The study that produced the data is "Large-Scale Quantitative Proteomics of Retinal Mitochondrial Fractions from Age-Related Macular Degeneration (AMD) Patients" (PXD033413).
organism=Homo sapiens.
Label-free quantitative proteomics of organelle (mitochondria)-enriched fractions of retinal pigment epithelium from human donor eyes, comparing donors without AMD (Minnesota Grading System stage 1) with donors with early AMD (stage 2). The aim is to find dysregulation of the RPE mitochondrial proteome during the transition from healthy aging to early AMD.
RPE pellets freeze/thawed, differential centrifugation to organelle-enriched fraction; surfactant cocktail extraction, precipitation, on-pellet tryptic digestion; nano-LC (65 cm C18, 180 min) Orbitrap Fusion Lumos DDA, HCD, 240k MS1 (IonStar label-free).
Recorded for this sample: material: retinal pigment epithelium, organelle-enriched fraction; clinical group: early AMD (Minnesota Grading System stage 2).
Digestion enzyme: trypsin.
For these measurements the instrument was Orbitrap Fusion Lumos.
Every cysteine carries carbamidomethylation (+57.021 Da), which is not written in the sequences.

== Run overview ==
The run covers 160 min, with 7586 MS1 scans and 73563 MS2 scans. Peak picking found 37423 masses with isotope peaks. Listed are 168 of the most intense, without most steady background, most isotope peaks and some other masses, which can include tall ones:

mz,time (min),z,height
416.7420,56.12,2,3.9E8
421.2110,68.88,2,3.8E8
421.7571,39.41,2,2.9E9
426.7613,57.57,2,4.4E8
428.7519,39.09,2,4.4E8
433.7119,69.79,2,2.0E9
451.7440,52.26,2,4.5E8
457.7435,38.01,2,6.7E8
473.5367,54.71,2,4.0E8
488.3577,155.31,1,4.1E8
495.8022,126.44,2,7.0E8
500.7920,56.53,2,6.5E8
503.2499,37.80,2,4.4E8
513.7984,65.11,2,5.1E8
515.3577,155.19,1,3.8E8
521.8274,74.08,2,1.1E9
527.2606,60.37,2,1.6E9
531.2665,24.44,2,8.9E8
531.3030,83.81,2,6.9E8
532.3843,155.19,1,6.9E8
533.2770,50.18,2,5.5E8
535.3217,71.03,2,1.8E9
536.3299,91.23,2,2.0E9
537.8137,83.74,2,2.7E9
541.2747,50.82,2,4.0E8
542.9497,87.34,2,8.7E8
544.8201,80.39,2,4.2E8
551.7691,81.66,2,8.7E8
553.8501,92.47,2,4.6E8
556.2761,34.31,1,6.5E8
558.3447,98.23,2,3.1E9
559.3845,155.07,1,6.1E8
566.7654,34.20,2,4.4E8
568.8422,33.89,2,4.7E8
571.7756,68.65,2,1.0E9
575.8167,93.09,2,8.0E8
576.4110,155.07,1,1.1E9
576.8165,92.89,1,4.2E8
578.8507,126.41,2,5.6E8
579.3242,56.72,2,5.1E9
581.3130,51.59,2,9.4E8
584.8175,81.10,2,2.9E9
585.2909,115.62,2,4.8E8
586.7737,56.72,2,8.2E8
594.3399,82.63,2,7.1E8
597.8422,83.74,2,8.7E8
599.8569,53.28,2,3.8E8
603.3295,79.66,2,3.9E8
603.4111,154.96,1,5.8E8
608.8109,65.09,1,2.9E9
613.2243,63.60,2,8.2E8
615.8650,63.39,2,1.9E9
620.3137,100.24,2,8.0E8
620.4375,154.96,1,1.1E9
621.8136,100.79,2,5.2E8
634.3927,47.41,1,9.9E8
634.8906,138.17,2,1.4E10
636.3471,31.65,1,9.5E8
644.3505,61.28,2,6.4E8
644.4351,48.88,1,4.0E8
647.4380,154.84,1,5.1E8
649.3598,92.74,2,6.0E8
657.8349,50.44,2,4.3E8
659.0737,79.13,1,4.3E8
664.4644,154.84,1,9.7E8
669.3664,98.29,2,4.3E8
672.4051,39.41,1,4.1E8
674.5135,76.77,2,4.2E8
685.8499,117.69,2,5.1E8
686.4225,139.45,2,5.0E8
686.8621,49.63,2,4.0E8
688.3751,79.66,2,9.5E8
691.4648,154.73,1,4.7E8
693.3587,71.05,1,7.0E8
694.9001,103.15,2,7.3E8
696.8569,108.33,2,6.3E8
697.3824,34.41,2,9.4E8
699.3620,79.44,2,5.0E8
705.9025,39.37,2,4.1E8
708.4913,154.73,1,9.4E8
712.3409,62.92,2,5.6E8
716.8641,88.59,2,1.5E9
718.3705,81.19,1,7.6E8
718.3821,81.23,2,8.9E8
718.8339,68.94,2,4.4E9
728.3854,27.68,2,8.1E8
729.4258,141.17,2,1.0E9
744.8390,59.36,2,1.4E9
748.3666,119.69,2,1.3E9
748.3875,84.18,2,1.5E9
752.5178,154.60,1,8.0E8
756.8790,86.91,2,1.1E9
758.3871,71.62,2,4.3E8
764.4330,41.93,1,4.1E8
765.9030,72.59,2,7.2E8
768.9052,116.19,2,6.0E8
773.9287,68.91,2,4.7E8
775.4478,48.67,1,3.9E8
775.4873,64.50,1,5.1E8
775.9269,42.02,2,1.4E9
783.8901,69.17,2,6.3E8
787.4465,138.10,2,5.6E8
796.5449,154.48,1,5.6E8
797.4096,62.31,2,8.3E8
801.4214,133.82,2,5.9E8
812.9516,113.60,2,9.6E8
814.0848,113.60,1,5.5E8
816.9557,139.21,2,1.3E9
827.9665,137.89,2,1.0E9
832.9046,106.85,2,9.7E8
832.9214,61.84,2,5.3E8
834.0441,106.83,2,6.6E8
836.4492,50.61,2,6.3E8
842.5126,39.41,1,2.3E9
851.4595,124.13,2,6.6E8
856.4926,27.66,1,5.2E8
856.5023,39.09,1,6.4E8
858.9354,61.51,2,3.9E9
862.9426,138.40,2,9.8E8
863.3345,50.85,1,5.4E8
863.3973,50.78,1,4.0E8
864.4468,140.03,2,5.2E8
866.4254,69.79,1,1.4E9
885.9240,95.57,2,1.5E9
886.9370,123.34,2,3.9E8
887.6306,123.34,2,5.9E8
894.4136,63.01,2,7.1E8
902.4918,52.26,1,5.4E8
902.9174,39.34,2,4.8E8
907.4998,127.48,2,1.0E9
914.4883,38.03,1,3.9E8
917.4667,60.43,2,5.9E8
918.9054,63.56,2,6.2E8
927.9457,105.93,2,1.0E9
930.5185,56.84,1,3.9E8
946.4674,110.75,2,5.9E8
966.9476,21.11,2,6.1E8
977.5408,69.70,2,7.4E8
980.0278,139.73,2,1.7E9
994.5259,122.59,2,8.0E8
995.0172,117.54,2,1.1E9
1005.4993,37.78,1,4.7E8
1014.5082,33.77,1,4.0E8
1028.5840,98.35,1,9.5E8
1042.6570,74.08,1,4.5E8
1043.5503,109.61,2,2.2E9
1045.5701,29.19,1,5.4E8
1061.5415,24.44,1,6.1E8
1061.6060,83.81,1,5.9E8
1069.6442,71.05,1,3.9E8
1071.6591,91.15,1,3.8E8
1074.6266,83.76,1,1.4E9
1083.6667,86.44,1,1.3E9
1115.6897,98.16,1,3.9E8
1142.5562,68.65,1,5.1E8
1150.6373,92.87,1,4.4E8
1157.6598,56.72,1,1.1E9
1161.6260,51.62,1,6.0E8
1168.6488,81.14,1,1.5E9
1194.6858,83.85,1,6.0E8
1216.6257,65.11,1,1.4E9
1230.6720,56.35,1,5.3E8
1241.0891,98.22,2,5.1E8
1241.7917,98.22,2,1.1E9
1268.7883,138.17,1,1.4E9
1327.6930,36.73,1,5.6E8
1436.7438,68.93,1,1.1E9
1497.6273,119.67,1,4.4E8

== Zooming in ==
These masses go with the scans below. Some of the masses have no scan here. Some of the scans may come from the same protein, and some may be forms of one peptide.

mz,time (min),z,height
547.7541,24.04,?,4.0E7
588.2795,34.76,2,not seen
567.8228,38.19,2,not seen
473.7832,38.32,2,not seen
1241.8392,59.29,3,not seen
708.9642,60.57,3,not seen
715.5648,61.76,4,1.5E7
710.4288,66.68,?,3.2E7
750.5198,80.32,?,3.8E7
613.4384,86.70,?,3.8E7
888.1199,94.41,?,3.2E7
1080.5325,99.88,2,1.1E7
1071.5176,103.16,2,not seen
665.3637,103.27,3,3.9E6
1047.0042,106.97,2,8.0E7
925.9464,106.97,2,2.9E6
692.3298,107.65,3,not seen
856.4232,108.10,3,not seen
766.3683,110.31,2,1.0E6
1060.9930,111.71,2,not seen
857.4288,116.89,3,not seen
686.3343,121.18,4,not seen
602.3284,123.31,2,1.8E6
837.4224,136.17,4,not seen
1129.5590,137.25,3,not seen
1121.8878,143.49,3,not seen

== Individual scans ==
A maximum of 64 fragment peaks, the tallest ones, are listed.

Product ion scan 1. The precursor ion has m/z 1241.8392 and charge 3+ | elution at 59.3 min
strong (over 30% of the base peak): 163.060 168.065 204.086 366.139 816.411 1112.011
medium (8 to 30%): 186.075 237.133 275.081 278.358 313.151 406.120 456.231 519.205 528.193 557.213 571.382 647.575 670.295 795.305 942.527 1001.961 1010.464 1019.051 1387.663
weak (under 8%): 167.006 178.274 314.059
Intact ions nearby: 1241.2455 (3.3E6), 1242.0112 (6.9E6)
Peptide candidates:
1. CNMIN[Glycan:HexNAc2Hex8]GTDGDSFHPLITK with an M+1 precursor (prob. 0.90)
Protein: Lysosome membrane protein 2 (SCARB2, Q14108)
Fragment matches: 168.065 -> oxonium HexNAc-2H2O; 186.075 -> oxonium HexNAc-H2O; 204.086 -> oxonium HexNAc; 275.081 -> b2; 366.139 -> oxonium HexHexNAc; 406.120 -> b3; 519.205 -> b4; 528.193 -> oxonium Hex2HexNAc; 571.382 -> y5; 942.527 -> y8; 1010.464 -> Y0^2; 1112.011 -> Y1^2; 1387.663 -> y13

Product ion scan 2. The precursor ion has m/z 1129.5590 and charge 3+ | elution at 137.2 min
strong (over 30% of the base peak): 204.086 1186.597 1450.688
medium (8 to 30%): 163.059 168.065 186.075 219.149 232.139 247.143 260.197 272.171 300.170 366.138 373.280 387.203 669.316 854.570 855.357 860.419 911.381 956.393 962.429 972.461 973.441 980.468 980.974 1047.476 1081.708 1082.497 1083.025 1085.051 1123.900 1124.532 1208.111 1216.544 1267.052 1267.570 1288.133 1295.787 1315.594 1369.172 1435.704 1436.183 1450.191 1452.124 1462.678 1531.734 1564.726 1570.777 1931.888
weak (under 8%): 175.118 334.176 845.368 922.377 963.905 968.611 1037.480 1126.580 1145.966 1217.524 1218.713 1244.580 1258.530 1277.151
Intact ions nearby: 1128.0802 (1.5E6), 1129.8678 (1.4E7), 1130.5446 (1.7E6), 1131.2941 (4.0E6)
Peptide candidates:
1. FVSAIEGMHPNQEDHETFVDINPLTGIILK and a sodium ion in place of a proton (+21.982 Da), position not fixed by the fragments (prob. 0.40)
2. something else (prob. 0.60)
Protein: Lysosome membrane protein 2 (SCARB2, Q14108), if the peptide is right
Fragment matches: 219.149 -> a2; 247.143 -> b2; 260.197 -> y2; 334.176 -> b3; 373.280 -> y3; 387.203 -> b4-H2O; 854.570 -> y8; 968.611 -> y9; 972.461 -> b9; 1081.708 -> y10; 1123.900 -> parent-NH3^3; 1208.111 -> y21^2; 1218.713 -> y11; 1258.530 -> b22-NH3^2; 1267.052 -> b22^2; 1315.594 -> b23^2; 1570.777 -> y28^2

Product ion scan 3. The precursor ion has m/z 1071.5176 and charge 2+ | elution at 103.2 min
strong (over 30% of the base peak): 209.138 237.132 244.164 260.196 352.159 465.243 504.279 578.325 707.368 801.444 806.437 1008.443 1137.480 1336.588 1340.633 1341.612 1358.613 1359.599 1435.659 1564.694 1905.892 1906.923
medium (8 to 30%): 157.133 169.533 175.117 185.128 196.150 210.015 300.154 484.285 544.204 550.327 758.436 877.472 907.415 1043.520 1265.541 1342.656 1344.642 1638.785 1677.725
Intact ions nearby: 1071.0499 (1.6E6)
Peptide candidates:
1. HVDLLEVAQETD[Dehydrated]GFSGSDLK (prob. 0.15)
2. HVDLLEVAQETDGFSGSD[Dehydrated]LK (prob. 0.15)
3. something else (prob. 0.70)
Protein: Outer mitochondrial transmembrane helix translocase (ATAD1, Q8NBU5), if the peptide is right
Fragment matches (best match): 209.138 -> a2; 237.132 -> b2; 260.196 -> y2; 300.154 -> int EVA; 352.159 -> b3; 465.243 -> b4; 550.327 -> a5; 578.325 -> b5; 707.368 -> b6; 806.437 -> b7; 877.472 -> b8; 907.415 -> y9; 1265.541 -> y12; 1336.588 -> y13; 1435.659 -> y14; 1564.694 -> y15; 1905.892 -> y18

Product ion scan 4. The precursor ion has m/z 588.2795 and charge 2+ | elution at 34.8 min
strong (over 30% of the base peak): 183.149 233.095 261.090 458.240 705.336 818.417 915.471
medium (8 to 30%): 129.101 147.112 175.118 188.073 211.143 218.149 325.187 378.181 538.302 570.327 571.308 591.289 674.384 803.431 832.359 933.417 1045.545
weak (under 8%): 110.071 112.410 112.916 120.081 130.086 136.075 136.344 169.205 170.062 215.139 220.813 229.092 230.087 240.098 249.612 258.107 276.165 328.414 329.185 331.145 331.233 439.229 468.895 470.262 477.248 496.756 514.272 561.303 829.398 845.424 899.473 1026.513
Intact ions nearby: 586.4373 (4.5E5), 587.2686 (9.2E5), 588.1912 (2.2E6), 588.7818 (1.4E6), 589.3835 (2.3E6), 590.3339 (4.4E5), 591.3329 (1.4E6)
Peptide candidates:
1. MEPLNNVCAK (prob. 0.99)
Protein: Chloride channel CLIC-like protein 1 (CLCC1, Q96S66)
Fragment matches: 129.101 -> y1-H2O; 130.086 -> y1-NH3; 147.112 -> y1; 183.149 -> int PL-CO; 211.143 -> int PL; 218.149 -> y2; 229.092 -> int NN; 233.095 -> a2; 261.090 -> b2; 325.187 -> int PLN; 331.145 -> int VCA; 378.181 -> y3; 439.229 -> int PLNN; 458.240 -> y8^2; 477.248 -> y4; 591.289 -> y5; 705.336 -> y6; 818.417 -> y7; 915.471 -> y8; 1026.513 -> y9-H2O

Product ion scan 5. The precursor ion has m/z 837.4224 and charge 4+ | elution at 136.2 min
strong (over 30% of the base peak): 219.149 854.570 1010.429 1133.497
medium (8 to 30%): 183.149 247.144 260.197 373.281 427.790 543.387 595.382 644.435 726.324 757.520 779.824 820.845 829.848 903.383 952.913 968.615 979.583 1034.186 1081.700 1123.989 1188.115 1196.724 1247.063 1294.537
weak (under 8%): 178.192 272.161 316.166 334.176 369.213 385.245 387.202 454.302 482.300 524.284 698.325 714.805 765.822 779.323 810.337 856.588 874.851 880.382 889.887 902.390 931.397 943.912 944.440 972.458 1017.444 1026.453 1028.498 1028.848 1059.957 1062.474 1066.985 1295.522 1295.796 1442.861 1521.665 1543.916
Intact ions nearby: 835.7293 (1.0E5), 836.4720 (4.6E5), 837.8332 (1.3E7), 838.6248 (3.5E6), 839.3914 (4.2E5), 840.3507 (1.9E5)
Peptide candidates:
1. FVSAIEGMHPNQED[Dehydrated]HETFVDINPLTGIILK (prob. 0.70)
2. FVSAIEGMHPNQE[Dehydrated]DHETFVDINPLTGIILK (prob. 0.05)
3. FVSAIEGMHPNQEDHE[Dehydrated]TFVDINPLTGIILK (prob. 0.05)
4. something else (prob. 0.20)
Protein: Lysosome membrane protein 2 (SCARB2, Q14108)
Fragment matches (best match): 219.149 -> a2; 247.144 -> b2; 260.197 -> y2; 272.161 -> int SAI; 316.166 -> b3-H2O; 334.176 -> b3; 369.213 -> int PLTG; 373.281 -> y3; 385.245 -> int LTGI; 387.202 -> b4-H2O; 427.790 -> y8^2; 482.300 -> int PLTGI; 543.387 -> y5; 595.382 -> int PLTGII; 644.435 -> y6; 757.520 -> y7; 854.570 -> y8; 902.390 -> b16^2; 943.912 -> b17-H2O^2; 952.913 -> b17^2; 968.615 -> y9; 972.458 -> b9; 1017.444 -> b18-H2O^2; 1026.453 -> b18^2; 1034.186 -> y28^3; 1066.985 -> b19-H2O^2; 1081.700 -> y10; 1133.497 -> b20^2; 1188.115 -> y21^2; 1196.724 -> y11; 1247.063 -> b22^2; 1295.796 -> y12; 1442.861 -> y13; 1543.916 -> y14

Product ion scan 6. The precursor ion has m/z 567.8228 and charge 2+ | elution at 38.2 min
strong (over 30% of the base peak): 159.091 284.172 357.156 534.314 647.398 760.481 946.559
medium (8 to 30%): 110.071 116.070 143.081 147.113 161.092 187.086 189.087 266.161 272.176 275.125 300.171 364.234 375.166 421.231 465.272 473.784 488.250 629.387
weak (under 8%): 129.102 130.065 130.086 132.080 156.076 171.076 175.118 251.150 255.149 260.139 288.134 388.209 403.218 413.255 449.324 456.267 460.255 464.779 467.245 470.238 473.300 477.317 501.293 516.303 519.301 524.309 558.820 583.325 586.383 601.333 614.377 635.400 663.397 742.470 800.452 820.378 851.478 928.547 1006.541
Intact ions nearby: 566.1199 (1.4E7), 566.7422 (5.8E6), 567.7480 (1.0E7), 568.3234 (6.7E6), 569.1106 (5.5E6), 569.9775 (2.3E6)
Peptide candidates:
1. STWLILHHK (prob. 0.99)
Protein: Cytochrome b5 (CYB5A, P00167)
Fragment matches: 110.071 -> imm H; 129.102 -> y1-H2O; 130.086 -> y1-NH3; 147.113 -> y1; 159.091 -> imm W; 161.092 -> a2; 171.076 -> b2-H2O; 189.087 -> b2; 251.150 -> int LH; 260.139 -> int TW-CO; 266.161 -> y2-H2O; 272.176 -> int WL-CO; 275.125 -> int HH; 284.172 -> y2; 288.134 -> int TW; 300.171 -> int WL; 357.156 -> b3-H2O; 364.234 -> int ILH; 375.166 -> b3; 388.209 -> int LHH; 403.218 -> y3-H2O; 413.255 -> int WLI; 421.231 -> y3; 460.255 -> a4; 465.272 -> y7-NH3^2; 470.238 -> b4-H2O; 473.784 -> y7^2; 477.317 -> int LILH; 488.250 -> b4; 501.293 -> int ILHH; 516.303 -> y4-H2O; 524.309 -> y8^2; 534.314 -> y4; 558.820 -> parent-H2O^2; 583.325 -> b5-H2O; 601.333 -> b5; 647.398 -> y5; 760.481 -> y6; 851.478 -> b7; 946.559 -> y7

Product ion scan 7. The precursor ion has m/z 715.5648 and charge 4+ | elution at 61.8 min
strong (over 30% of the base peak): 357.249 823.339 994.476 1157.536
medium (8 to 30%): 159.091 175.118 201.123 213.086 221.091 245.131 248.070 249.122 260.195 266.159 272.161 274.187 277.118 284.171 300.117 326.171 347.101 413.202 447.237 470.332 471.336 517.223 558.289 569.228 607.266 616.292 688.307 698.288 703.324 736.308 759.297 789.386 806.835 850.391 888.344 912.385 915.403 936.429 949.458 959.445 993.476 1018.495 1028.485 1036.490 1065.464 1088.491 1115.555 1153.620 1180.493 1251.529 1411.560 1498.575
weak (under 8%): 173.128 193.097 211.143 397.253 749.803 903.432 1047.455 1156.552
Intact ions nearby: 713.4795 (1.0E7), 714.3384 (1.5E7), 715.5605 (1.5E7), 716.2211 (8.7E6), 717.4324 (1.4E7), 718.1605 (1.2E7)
Peptide candidates:
1. YGISGEKDVSPDLSCADEISECYHK (prob. 0.99)
Protein: Chloride channel CLIC-like protein 1 (CLCC1, Q96S66)
Fragment matches: 193.097 -> a2; 221.091 -> b2; 266.159 -> y2-H2O; 284.171 -> y2; 300.117 -> int SPD; 326.171 -> int PDL; 347.101 -> int CAD; 413.202 -> int SPDL; 447.237 -> y3; 607.266 -> b6; 736.308 -> y5; 749.803 -> y12^2; 823.339 -> y6; 850.391 -> b8; 912.385 -> y15^2; 936.429 -> y7; 949.458 -> b9; 1018.495 -> b10-H2O; 1036.490 -> b10; 1047.455 -> y8-H2O; 1065.464 -> y8; 1180.493 -> y9; 1251.529 -> y10; 1411.560 -> y11; 1498.575 -> y12

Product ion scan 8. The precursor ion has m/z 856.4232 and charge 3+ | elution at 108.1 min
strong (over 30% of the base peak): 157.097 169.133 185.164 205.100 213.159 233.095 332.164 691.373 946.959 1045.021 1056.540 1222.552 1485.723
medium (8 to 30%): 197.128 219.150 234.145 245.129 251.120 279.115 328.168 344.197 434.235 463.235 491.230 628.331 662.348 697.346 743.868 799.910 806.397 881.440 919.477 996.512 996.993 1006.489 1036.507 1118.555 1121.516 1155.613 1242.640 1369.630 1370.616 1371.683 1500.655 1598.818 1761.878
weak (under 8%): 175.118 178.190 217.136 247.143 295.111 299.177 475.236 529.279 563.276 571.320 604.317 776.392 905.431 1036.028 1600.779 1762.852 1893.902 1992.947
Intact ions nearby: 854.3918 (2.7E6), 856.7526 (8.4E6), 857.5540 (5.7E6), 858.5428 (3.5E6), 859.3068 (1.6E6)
Peptide candidates:
1. TMVFPVMYLNESVHIDKETASR (prob. 0.99)
Protein: Lysosome membrane protein 2 (SCARB2, Q14108)
Fragment matches: 169.133 -> int PV-CO; 175.118 -> y1; 197.128 -> int PV; 205.100 -> a2; 219.150 -> int VF-CO; 233.095 -> b2; 245.129 -> int FP; 247.143 -> int VF; 295.111 -> int MY; 328.168 -> int PVM; 332.164 -> b3; 344.197 -> int VFP; 434.235 -> y4; 475.236 -> int MVFP; 491.230 -> int PVMY; 563.276 -> y5; 604.317 -> int PVMYL; 691.373 -> y6; 799.910 -> y14^2; 806.397 -> b7; 881.440 -> b15^2; 919.477 -> y8; 946.959 -> y16^2; 1036.028 -> y18-H2O^2; 1036.507 -> y18-NH3^2; 1045.021 -> y18^2; 1056.540 -> y9; 1118.555 -> y19^2; 1155.613 -> y10; 1242.640 -> y11; 1371.683 -> y12; 1485.723 -> y13; 1598.818 -> y14; 1761.878 -> b15

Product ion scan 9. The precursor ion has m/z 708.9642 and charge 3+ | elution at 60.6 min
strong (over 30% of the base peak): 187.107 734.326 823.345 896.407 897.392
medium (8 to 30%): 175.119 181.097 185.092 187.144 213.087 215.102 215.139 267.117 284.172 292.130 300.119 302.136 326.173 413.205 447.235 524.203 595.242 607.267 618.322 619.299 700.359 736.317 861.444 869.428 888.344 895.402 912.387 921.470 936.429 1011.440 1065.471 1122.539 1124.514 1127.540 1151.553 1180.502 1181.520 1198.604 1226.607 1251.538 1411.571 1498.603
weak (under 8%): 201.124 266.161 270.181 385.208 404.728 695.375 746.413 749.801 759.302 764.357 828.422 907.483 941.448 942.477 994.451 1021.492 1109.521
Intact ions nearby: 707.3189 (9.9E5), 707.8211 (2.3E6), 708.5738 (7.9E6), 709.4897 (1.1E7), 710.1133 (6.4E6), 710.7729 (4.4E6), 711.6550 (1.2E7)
Relative to scan 7, this peptide measures about 734.36 Da lighter. The peaks in common include that scan's y7, y8, y9, y10, y11, y12, y12^2 and y15^2. Moved by the same mass: scan 7's b9 to 215.102 (b2 here), b10 to 302.136 (b3 here).
Peptide candidates:
1. DVSPDLSCADEISECYHK (prob. 0.99)
Protein: Chloride channel CLIC-like protein 1 (CLCC1, Q96S66)
Fragment matches: 187.107 -> a2; 215.102 -> b2; 266.161 -> y2-H2O; 284.172 -> y2; 300.119 -> int SPD; 302.136 -> b3; 326.173 -> int PDL; 413.205 -> int SPDL; 447.235 -> y3; 607.267 -> y4; 736.317 -> y5; 749.801 -> y12^2; 823.345 -> y6; 912.387 -> y15^2; 936.429 -> y7; 1065.471 -> y8; 1180.502 -> y9; 1251.538 -> y10; 1411.571 -> y11; 1498.603 -> y12

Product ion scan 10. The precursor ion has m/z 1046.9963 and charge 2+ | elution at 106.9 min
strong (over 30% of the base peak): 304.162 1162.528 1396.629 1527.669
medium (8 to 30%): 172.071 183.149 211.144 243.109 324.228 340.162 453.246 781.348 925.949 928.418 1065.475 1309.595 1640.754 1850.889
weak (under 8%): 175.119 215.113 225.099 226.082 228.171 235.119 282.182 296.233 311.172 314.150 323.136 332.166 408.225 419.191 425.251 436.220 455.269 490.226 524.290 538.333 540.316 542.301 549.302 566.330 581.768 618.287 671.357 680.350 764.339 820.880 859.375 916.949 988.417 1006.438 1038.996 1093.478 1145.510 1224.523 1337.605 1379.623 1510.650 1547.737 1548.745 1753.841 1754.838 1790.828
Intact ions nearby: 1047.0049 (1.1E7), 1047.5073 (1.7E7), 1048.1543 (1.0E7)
Peptide candidates:
1. NGAPIIMSFPHFYQADER (prob. 0.99)
Protein: Lysosome membrane protein 2 (SCARB2, Q14108)
Fragment matches: 172.071 -> b2; 175.119 -> y1; 183.149 -> int PI-CO; 211.144 -> int PI; 215.113 -> a3; 225.099 -> b3-H2O; 226.082 -> b3-NH3; 235.119 -> int PH; 243.109 -> b3; 282.182 -> int API; 304.162 -> y2; 323.136 -> b4-NH3; 324.228 -> int PII; 332.166 -> int IMS; 340.162 -> b4; 419.191 -> y3; 425.251 -> a5; 436.220 -> b5-NH3; 453.246 -> b5; 455.269 -> int PIIM; 490.226 -> y4; 538.333 -> a6; 542.301 -> int PIIMS; 549.302 -> b6-NH3; 566.330 -> b6; 581.768 -> y9^2; 618.287 -> y5; 680.350 -> b7-NH3; 764.339 -> y12^2; 781.348 -> y6; 820.880 -> y13^2; 916.949 -> y15-H2O^2; 925.949 -> y15^2; 928.418 -> y7; 1065.475 -> y8; 1145.510 -> y9-NH3; 1162.528 -> y9; 1309.595 -> y10; 1396.629 -> y11; 1510.650 -> y12-NH3; 1527.669 -> y12; 1640.754 -> y13; 1753.841 -> y14; 1754.838 -> y14 isotope; 1850.889 -> y15

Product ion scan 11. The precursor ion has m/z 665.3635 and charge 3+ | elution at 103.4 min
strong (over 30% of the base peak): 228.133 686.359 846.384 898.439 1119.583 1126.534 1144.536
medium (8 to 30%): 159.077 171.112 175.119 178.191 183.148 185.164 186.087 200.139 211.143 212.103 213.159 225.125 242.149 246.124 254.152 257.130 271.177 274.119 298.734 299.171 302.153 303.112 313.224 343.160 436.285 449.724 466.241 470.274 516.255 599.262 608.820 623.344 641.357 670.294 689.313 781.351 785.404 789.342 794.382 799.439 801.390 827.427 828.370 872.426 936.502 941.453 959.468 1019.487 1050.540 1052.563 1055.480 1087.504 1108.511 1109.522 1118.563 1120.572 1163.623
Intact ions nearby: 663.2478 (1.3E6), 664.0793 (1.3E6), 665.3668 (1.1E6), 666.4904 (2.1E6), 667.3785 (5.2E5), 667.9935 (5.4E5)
Peptide candidates:
1. LGGLDYLVLNHIGGAPAGTR (prob. 0.90)
Protein: Hydroxysteroid 11-beta-dehydrogenase 1-like protein (HSD11B1L, Q7Z5J1)
Fragment matches: 171.112 -> b2; 175.119 -> y1; 200.139 -> a3; 228.133 -> b3; 623.344 -> y13-NH3^2; 686.359 -> y8; 799.439 -> y9; 827.427 -> y16^2; 936.502 -> y10; 1050.540 -> y11; 1163.623 -> y12

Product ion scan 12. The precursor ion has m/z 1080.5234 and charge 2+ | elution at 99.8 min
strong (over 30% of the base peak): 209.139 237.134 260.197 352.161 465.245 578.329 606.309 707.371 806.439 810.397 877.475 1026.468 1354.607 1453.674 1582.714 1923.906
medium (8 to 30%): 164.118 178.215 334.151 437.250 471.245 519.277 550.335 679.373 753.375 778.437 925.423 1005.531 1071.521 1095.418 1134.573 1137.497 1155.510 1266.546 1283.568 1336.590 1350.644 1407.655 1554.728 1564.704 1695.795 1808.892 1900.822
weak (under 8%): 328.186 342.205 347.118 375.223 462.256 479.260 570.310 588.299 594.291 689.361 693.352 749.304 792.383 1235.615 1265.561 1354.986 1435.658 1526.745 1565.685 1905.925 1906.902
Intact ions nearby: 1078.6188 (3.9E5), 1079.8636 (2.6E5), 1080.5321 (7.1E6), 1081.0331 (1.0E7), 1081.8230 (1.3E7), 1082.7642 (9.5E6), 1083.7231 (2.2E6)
Peptide candidates:
1. HVDLLEVAQETDGFSGSDLK (prob. 0.99)
Protein: Outer mitochondrial transmembrane helix translocase (ATAD1, Q8NBU5)
Fragment matches: 209.139 -> a2; 237.134 -> b2; 260.197 -> y2; 328.186 -> int VDL; 334.151 -> b3-H2O; 347.118 -> int SGSD; 352.161 -> b3; 375.223 -> y3; 437.250 -> a4; 462.256 -> y4; 465.245 -> b4; 471.245 -> int DLLE; 519.277 -> y5; 550.335 -> a5; 578.329 -> b5; 588.299 -> y6-H2O; 606.309 -> y6; 679.373 -> a6; 689.361 -> b6-H2O; 707.371 -> b6; 753.375 -> y7; 778.437 -> a7; 792.383 -> y8-H2O; 806.439 -> b7; 810.397 -> y8; 877.475 -> b8; 925.423 -> y9; 1005.531 -> b9; 1026.468 -> y10; 1071.521 -> parent-H2O^2; 1134.573 -> b10; 1137.497 -> y11-H2O; 1155.510 -> y11; 1235.615 -> b11; 1265.561 -> y12-H2O; 1266.546 -> y12-NH3; 1283.568 -> y12; 1336.590 -> y13-H2O; 1350.644 -> b12; 1354.607 -> y13; 1407.655 -> b13; 1435.658 -> y14-H2O; 1453.674 -> y14; 1526.745 -> a14; 1554.728 -> b14; 1564.704 -> y15-H2O; 1565.685 -> y15-NH3; 1582.714 -> y15; 1695.795 -> y16; 1808.892 -> y17; 1900.822 -> b18; 1905.925 -> y18-H2O; 1906.902 -> y18-NH3; 1923.906 -> y18

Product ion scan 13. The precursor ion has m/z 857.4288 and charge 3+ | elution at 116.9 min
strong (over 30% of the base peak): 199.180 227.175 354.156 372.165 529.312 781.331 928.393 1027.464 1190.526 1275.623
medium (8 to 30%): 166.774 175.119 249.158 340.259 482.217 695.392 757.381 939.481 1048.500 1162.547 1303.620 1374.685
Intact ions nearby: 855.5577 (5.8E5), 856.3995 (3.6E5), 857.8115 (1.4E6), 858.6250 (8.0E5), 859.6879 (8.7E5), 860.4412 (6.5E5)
Peptide candidates:
1. SFHPLITKDEVLYVFPSDFCR (prob. 0.90)
Protein: Lysosome membrane protein 2 (SCARB2, Q14108)
Fragment matches: 175.119 -> y1; 199.180 -> int LI-CO; 227.175 -> int LI; 354.156 -> b3-H2O; 372.165 -> b3; 482.217 -> y3; 695.392 -> b6; 781.331 -> y6; 928.393 -> y7; 1027.464 -> y8; 1190.526 -> y9; 1303.620 -> y10

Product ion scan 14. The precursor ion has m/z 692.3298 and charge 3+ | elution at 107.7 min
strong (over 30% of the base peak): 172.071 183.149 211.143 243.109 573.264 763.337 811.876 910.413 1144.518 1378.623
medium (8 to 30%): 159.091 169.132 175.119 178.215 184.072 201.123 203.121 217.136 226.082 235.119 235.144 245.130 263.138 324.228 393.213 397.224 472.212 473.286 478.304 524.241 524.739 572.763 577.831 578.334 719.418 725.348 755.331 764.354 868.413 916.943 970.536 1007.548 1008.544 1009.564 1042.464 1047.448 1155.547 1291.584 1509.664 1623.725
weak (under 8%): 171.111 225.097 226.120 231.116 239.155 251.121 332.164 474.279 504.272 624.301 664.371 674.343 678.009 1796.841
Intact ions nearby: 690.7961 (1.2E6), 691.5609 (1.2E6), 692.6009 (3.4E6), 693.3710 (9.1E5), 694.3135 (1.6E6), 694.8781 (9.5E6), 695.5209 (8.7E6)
Against scan 10, the neutral mass is about 18.01 Da lighter. Recurring here: that scan's b2, b3 and y1. Moved by the same mass: scan 10's y4 to 472.212, y6 to 763.337, y7 to 910.413, y8 to 1047.448, y9 to 1144.518.
Peptide candidates:
1. NGAPIIMSFPHFYQAD[Dehydrated]ER (prob. 0.80)
2. NGAPIIMSFPHFYQADE[Dehydrated]R (prob. 0.05)
3. something else (prob. 0.15)
Protein: Lysosome membrane protein 2 (SCARB2, Q14108)
Fragment matches (best match): 172.071 -> b2; 175.119 -> y1; 183.149 -> int PI-CO; 211.143 -> int PI; 217.136 -> int IM-CO; 225.097 -> b3-H2O; 226.082 -> b3-NH3; 226.120 -> int GAP; 235.119 -> int PH; 243.109 -> b3; 245.130 -> int IM; 324.228 -> int PII; 332.164 -> int IMS; 472.212 -> y4; 524.241 -> y8^2; 524.739 -> y8^2 isotope; 572.763 -> y9^2; 573.264 -> y9^2 isotope; 755.331 -> y12^2; 763.337 -> y6; 811.876 -> y13^2; 868.413 -> y14^2; 910.413 -> y7; 916.943 -> y15^2; 1047.448 -> y8; 1144.518 -> y9; 1291.584 -> y10; 1378.623 -> y11; 1509.664 -> y12

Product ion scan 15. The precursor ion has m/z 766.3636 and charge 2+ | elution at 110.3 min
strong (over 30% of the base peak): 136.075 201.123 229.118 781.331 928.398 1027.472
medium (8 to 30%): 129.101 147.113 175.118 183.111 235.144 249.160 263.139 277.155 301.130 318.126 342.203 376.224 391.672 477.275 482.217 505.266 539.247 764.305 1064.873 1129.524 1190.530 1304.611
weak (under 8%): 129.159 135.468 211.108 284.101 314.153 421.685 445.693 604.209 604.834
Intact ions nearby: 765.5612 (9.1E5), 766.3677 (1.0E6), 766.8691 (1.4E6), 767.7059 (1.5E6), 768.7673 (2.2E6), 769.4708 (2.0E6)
Relative to scan 13, the neutral mass is about 1038.55 Da lighter. Recurring here: scan 13's y1, y3, y6, y7, y8 and y9.
Peptide candidates:
1. EVLYVFPSDFCR (prob. 0.99)
Protein: Lysosome membrane protein 2 (SCARB2, Q14108)
Fragment matches: 136.075 -> imm Y; 175.118 -> y1; 201.123 -> a2; 211.108 -> b2-H2O; 229.118 -> b2; 235.144 -> int YV-CO; 249.160 -> int LY-CO; 263.139 -> int YV; 277.155 -> int LY; 318.126 -> y2-NH3; 342.203 -> b3; 376.224 -> int VLY; 477.275 -> a4; 482.217 -> y3; 505.266 -> b4; 764.305 -> y6-NH3; 781.331 -> y6; 928.398 -> y7; 1027.472 -> y8; 1190.530 -> y9

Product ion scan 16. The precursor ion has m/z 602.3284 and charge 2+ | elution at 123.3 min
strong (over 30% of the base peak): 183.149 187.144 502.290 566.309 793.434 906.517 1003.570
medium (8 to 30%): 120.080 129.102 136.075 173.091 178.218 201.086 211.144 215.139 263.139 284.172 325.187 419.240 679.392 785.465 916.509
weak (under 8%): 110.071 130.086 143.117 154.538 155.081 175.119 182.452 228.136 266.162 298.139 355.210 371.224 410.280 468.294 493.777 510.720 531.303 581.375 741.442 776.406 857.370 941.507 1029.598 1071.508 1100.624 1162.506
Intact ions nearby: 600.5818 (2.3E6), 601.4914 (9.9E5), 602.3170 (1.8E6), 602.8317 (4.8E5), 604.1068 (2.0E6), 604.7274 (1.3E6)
Peptide candidates:
1. AEPLNLFRPF (prob. 0.99)
Protein: Inositol 1,4,5-trisphosphate receptor-interacting protein (ITPRIP, Q8IWB1)
Fragment matches: 120.080 -> imm F; 173.091 -> a2; 183.149 -> int PL-CO; 201.086 -> b2; 211.144 -> int PL; 263.139 -> y2; 298.139 -> b3; 325.187 -> int PLN; 419.240 -> y3; 493.777 -> y8-NH3^2; 502.290 -> y8^2; 531.303 -> int NLFR; 566.309 -> y4; 679.392 -> y5; 741.442 -> int PLNLFR; 776.406 -> y6-NH3; 793.434 -> y6; 906.517 -> y7; 1003.570 -> y8

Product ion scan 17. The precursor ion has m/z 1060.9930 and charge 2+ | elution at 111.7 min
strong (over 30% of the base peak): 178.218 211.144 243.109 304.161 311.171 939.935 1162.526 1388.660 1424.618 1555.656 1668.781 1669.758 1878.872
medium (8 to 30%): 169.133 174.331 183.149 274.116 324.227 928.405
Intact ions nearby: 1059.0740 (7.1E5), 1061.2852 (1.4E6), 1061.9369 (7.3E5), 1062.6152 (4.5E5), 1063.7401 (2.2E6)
Peptide candidates:
1. NGAPIIMS[Formyl]FPHFYQADER (prob. 0.40)
2. something else (prob. 0.60)
Protein: Lysosome membrane protein 2 (SCARB2, Q14108), if the peptide is right
Fragment matches: 183.149 -> int PI-CO; 211.144 -> int PI; 243.109 -> b3; 304.161 -> y2; 324.227 -> int PII; 928.405 -> y7; 939.935 -> y15^2; 1162.526 -> y9; 1424.618 -> y11; 1555.656 -> y12; 1878.872 -> y15

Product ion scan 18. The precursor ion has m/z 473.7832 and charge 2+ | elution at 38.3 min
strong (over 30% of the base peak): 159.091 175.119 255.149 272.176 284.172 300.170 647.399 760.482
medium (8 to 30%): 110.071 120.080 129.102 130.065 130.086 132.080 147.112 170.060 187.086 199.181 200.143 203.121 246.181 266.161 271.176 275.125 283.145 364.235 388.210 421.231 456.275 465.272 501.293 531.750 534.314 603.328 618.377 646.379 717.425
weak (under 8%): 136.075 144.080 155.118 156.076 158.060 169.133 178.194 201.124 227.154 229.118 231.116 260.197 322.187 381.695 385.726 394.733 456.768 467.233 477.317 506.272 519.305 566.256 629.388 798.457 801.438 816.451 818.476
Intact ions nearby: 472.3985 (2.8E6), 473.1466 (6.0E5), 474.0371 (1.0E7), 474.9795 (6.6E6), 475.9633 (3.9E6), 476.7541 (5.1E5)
Against scan 6, this peptide measures about 188.08 Da lighter. Shared peaks include scan 6's y1, y2, y3, y4, y5 and y6. Shifted by that mass: that scan's b4 to 300.170 (b2 here).
Peptide candidates:
1. WLILHHK (prob. 0.99)
Protein: Cytochrome b5 (CYB5A, P00167)
Fragment matches: 110.071 -> imm H; 129.102 -> y1-H2O; 130.086 -> y1-NH3; 147.112 -> y1; 159.091 -> imm W; 266.161 -> y2-H2O; 272.176 -> a2; 275.125 -> int HH; 284.172 -> y2; 300.170 -> b2; 364.235 -> int ILH; 388.210 -> int LHH; 421.231 -> y3; 465.272 -> parent-NH3^2; 477.317 -> int LILH; 501.293 -> int ILHH; 534.314 -> y4; 647.399 -> y5; 760.482 -> y6

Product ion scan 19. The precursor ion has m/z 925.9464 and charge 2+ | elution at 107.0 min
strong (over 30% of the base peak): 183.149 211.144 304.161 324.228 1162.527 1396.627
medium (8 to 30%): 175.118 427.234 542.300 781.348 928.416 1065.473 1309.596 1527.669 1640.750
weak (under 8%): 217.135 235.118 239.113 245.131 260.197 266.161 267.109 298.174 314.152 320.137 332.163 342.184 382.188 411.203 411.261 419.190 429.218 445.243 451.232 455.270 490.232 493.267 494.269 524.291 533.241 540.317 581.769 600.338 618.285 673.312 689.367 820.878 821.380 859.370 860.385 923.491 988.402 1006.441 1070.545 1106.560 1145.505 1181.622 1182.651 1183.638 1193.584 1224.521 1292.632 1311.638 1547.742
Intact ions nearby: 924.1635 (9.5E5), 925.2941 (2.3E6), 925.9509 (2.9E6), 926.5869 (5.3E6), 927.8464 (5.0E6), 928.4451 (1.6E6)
Relative to scan 10, this peptide measures about 242.10 Da lighter. Recurring here: that scan's y8, y9, y9^2, y10, y11, y12, y13 and y13^2. Shifted by that mass: scan 10's b5 to 211.144 (b2 here), b6 to 324.228 (b3 here).
Peptide candidates:
1. PIIMSFPHFYQADER (prob. 0.99)
Protein: Lysosome membrane protein 2 (SCARB2, Q14108)
Fragment matches: 175.118 -> y1; 183.149 -> a2; 211.144 -> b2; 217.135 -> int IM-CO; 235.118 -> int PH; 245.131 -> int IM; 304.161 -> y2; 314.152 -> int IMS-H2O; 324.228 -> b3; 332.163 -> int IMS; 382.188 -> int FPH; 419.190 -> y3; 455.270 -> b4; 524.291 -> b5-H2O; 533.241 -> y8^2; 542.300 -> b5; 581.769 -> y9^2; 618.285 -> y5; 673.312 -> int PHFYQ; 689.367 -> b6; 781.348 -> y6; 820.878 -> y13^2; 821.380 -> y13^2 isotope; 928.416 -> y7; 1065.473 -> y8; 1070.545 -> b9; 1145.505 -> y9-NH3; 1162.527 -> y9; 1309.596 -> y10; 1396.627 -> y11; 1527.669 -> y12; 1547.742 -> b13; 1640.750 -> y13

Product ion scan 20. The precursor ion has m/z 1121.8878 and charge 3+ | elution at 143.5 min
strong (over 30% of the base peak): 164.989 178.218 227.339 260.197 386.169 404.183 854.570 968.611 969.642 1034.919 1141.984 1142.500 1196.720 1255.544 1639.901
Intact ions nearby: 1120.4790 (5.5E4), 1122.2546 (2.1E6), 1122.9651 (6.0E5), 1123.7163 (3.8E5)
Peptide candidates:
1. FVSAIEGM[Oxidation]HPN[Ammonia-loss]QEDHETFVDINPLTGIILK (prob. 0.20)
2. FVSAIEGM[Oxidation]HPNQ[Ammonia-loss]EDHETFVDINPLTGIILK (prob. 0.10)
3. something else (prob. 0.70)
Protein: Lysosome membrane protein 2 (SCARB2, Q14108), if the peptide is right
Fragment matches (best match): 260.197 -> y2; 854.570 -> y8; 968.611 -> y9; 1141.984 -> b20^2; 1196.720 -> y11; 1255.544 -> b22^2

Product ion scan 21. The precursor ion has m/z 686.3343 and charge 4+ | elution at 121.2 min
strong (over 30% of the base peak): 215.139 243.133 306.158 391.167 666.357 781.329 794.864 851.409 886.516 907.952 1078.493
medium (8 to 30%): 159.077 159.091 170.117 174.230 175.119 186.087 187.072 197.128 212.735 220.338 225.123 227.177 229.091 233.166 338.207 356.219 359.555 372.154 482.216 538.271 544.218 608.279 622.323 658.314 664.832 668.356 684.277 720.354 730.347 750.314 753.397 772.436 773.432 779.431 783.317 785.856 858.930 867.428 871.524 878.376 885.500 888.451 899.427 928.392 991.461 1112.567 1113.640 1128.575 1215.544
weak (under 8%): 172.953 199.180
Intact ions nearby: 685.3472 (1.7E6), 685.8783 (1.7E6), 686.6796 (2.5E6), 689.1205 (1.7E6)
Compared with scan 13, this peptide measures about 172.04 Da heavier. Shared peaks include that scan's y1, y3, y6 and y7. Moved by the same mass: scan 13's b3 to 544.218 (b5 here), b6 to 867.428 (b8 here).
Peptide candidates:
1. GDSFHPLITKDEVLYVFPSDFCR (prob. 0.90)
Protein: Lysosome membrane protein 2 (SCARB2, Q14108)
Fragment matches: 175.119 -> y1; 391.167 -> y6^2; 482.216 -> y3; 544.218 -> b5; 684.277 -> y5; 720.354 -> b13^2; 781.329 -> y6; 867.428 -> b8; 907.952 -> b16^2; 928.392 -> y7

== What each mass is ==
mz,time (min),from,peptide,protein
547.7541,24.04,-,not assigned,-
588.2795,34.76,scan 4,MEPLNNVCAK,CLCC1
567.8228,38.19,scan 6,STWLILHHK,CYB5A
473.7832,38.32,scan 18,WLILHHK,CYB5A
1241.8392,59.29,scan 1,CNMIN[Glycan:HexNAc2Hex8]GTDGDSFHPLITK with an M+1 precursor,SCARB2
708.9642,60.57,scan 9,DVSPDLSCADEISECYHK,CLCC1
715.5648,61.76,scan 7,YGISGEKDVSPDLSCADEISECYHK,CLCC1
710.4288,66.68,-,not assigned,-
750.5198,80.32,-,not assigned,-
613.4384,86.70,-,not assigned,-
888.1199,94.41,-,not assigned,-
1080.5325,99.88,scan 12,HVDLLEVAQETDGFSGSDLK,ATAD1
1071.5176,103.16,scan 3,HVDLLEVAQETD[Dehydrated]GFSGSDLK (only a guess),"ATAD1, if the peptide is right"
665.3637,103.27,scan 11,LGGLDYLVLNHIGGAPAGTR,HSD11B1L
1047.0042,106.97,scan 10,NGAPIIMSFPHFYQADER,SCARB2
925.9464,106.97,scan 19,PIIMSFPHFYQADER,SCARB2
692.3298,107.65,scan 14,NGAPIIMSFPHFYQAD[Dehydrated]ER (site uncertain),SCARB2
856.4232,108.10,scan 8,TMVFPVMYLNESVHIDKETASR,SCARB2
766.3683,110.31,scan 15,EVLYVFPSDFCR,SCARB2
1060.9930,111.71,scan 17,NGAPIIMS[Formyl]FPHFYQADER (only a guess),"SCARB2, if the peptide is right"
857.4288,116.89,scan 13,SFHPLITKDEVLYVFPSDFCR,SCARB2
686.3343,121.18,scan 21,GDSFHPLITKDEVLYVFPSDFCR,SCARB2
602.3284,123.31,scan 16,AEPLNLFRPF,ITPRIP
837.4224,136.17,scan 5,FVSAIEGMHPNQED[Dehydrated]HETFVDINPLTGIILK (site uncertain),SCARB2
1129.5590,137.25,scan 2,FVSAIEGMHPNQEDHETFVDINPLTGIILK with a sodium ion in place of a proton (+21.982 Da); the site is not settled (only a guess),"SCARB2, if the peptide is right"
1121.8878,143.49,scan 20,FVSAIEGM[Oxidation]HPN[Ammonia-loss]QEDHETFVDINPLTGIILK (only a guess),"SCARB2, if the peptide is right"

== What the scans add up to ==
- Scans 1, 5, 8, 10, 13, 14, 15, 19 and 21: 8 peptides of Lysosome membrane protein 2 (SCARB2, Q14108). These scans cover residues 245-275, 331-378 and 403-424 of its 478 residues. Scans 2, 17 and 20 may belong here too.
- Scans 4, 7 and 9: 3 peptides of Chloride channel CLIC-like protein 1 (CLCC1, Q96S66). These scans cover residues 46-70 and 247-256 of its 551 residues.
- Scans 6 and 18: 2 peptides of Cytochrome b5 (CYB5A, P00167). These scans cover residues 25-33 of its 134 residues.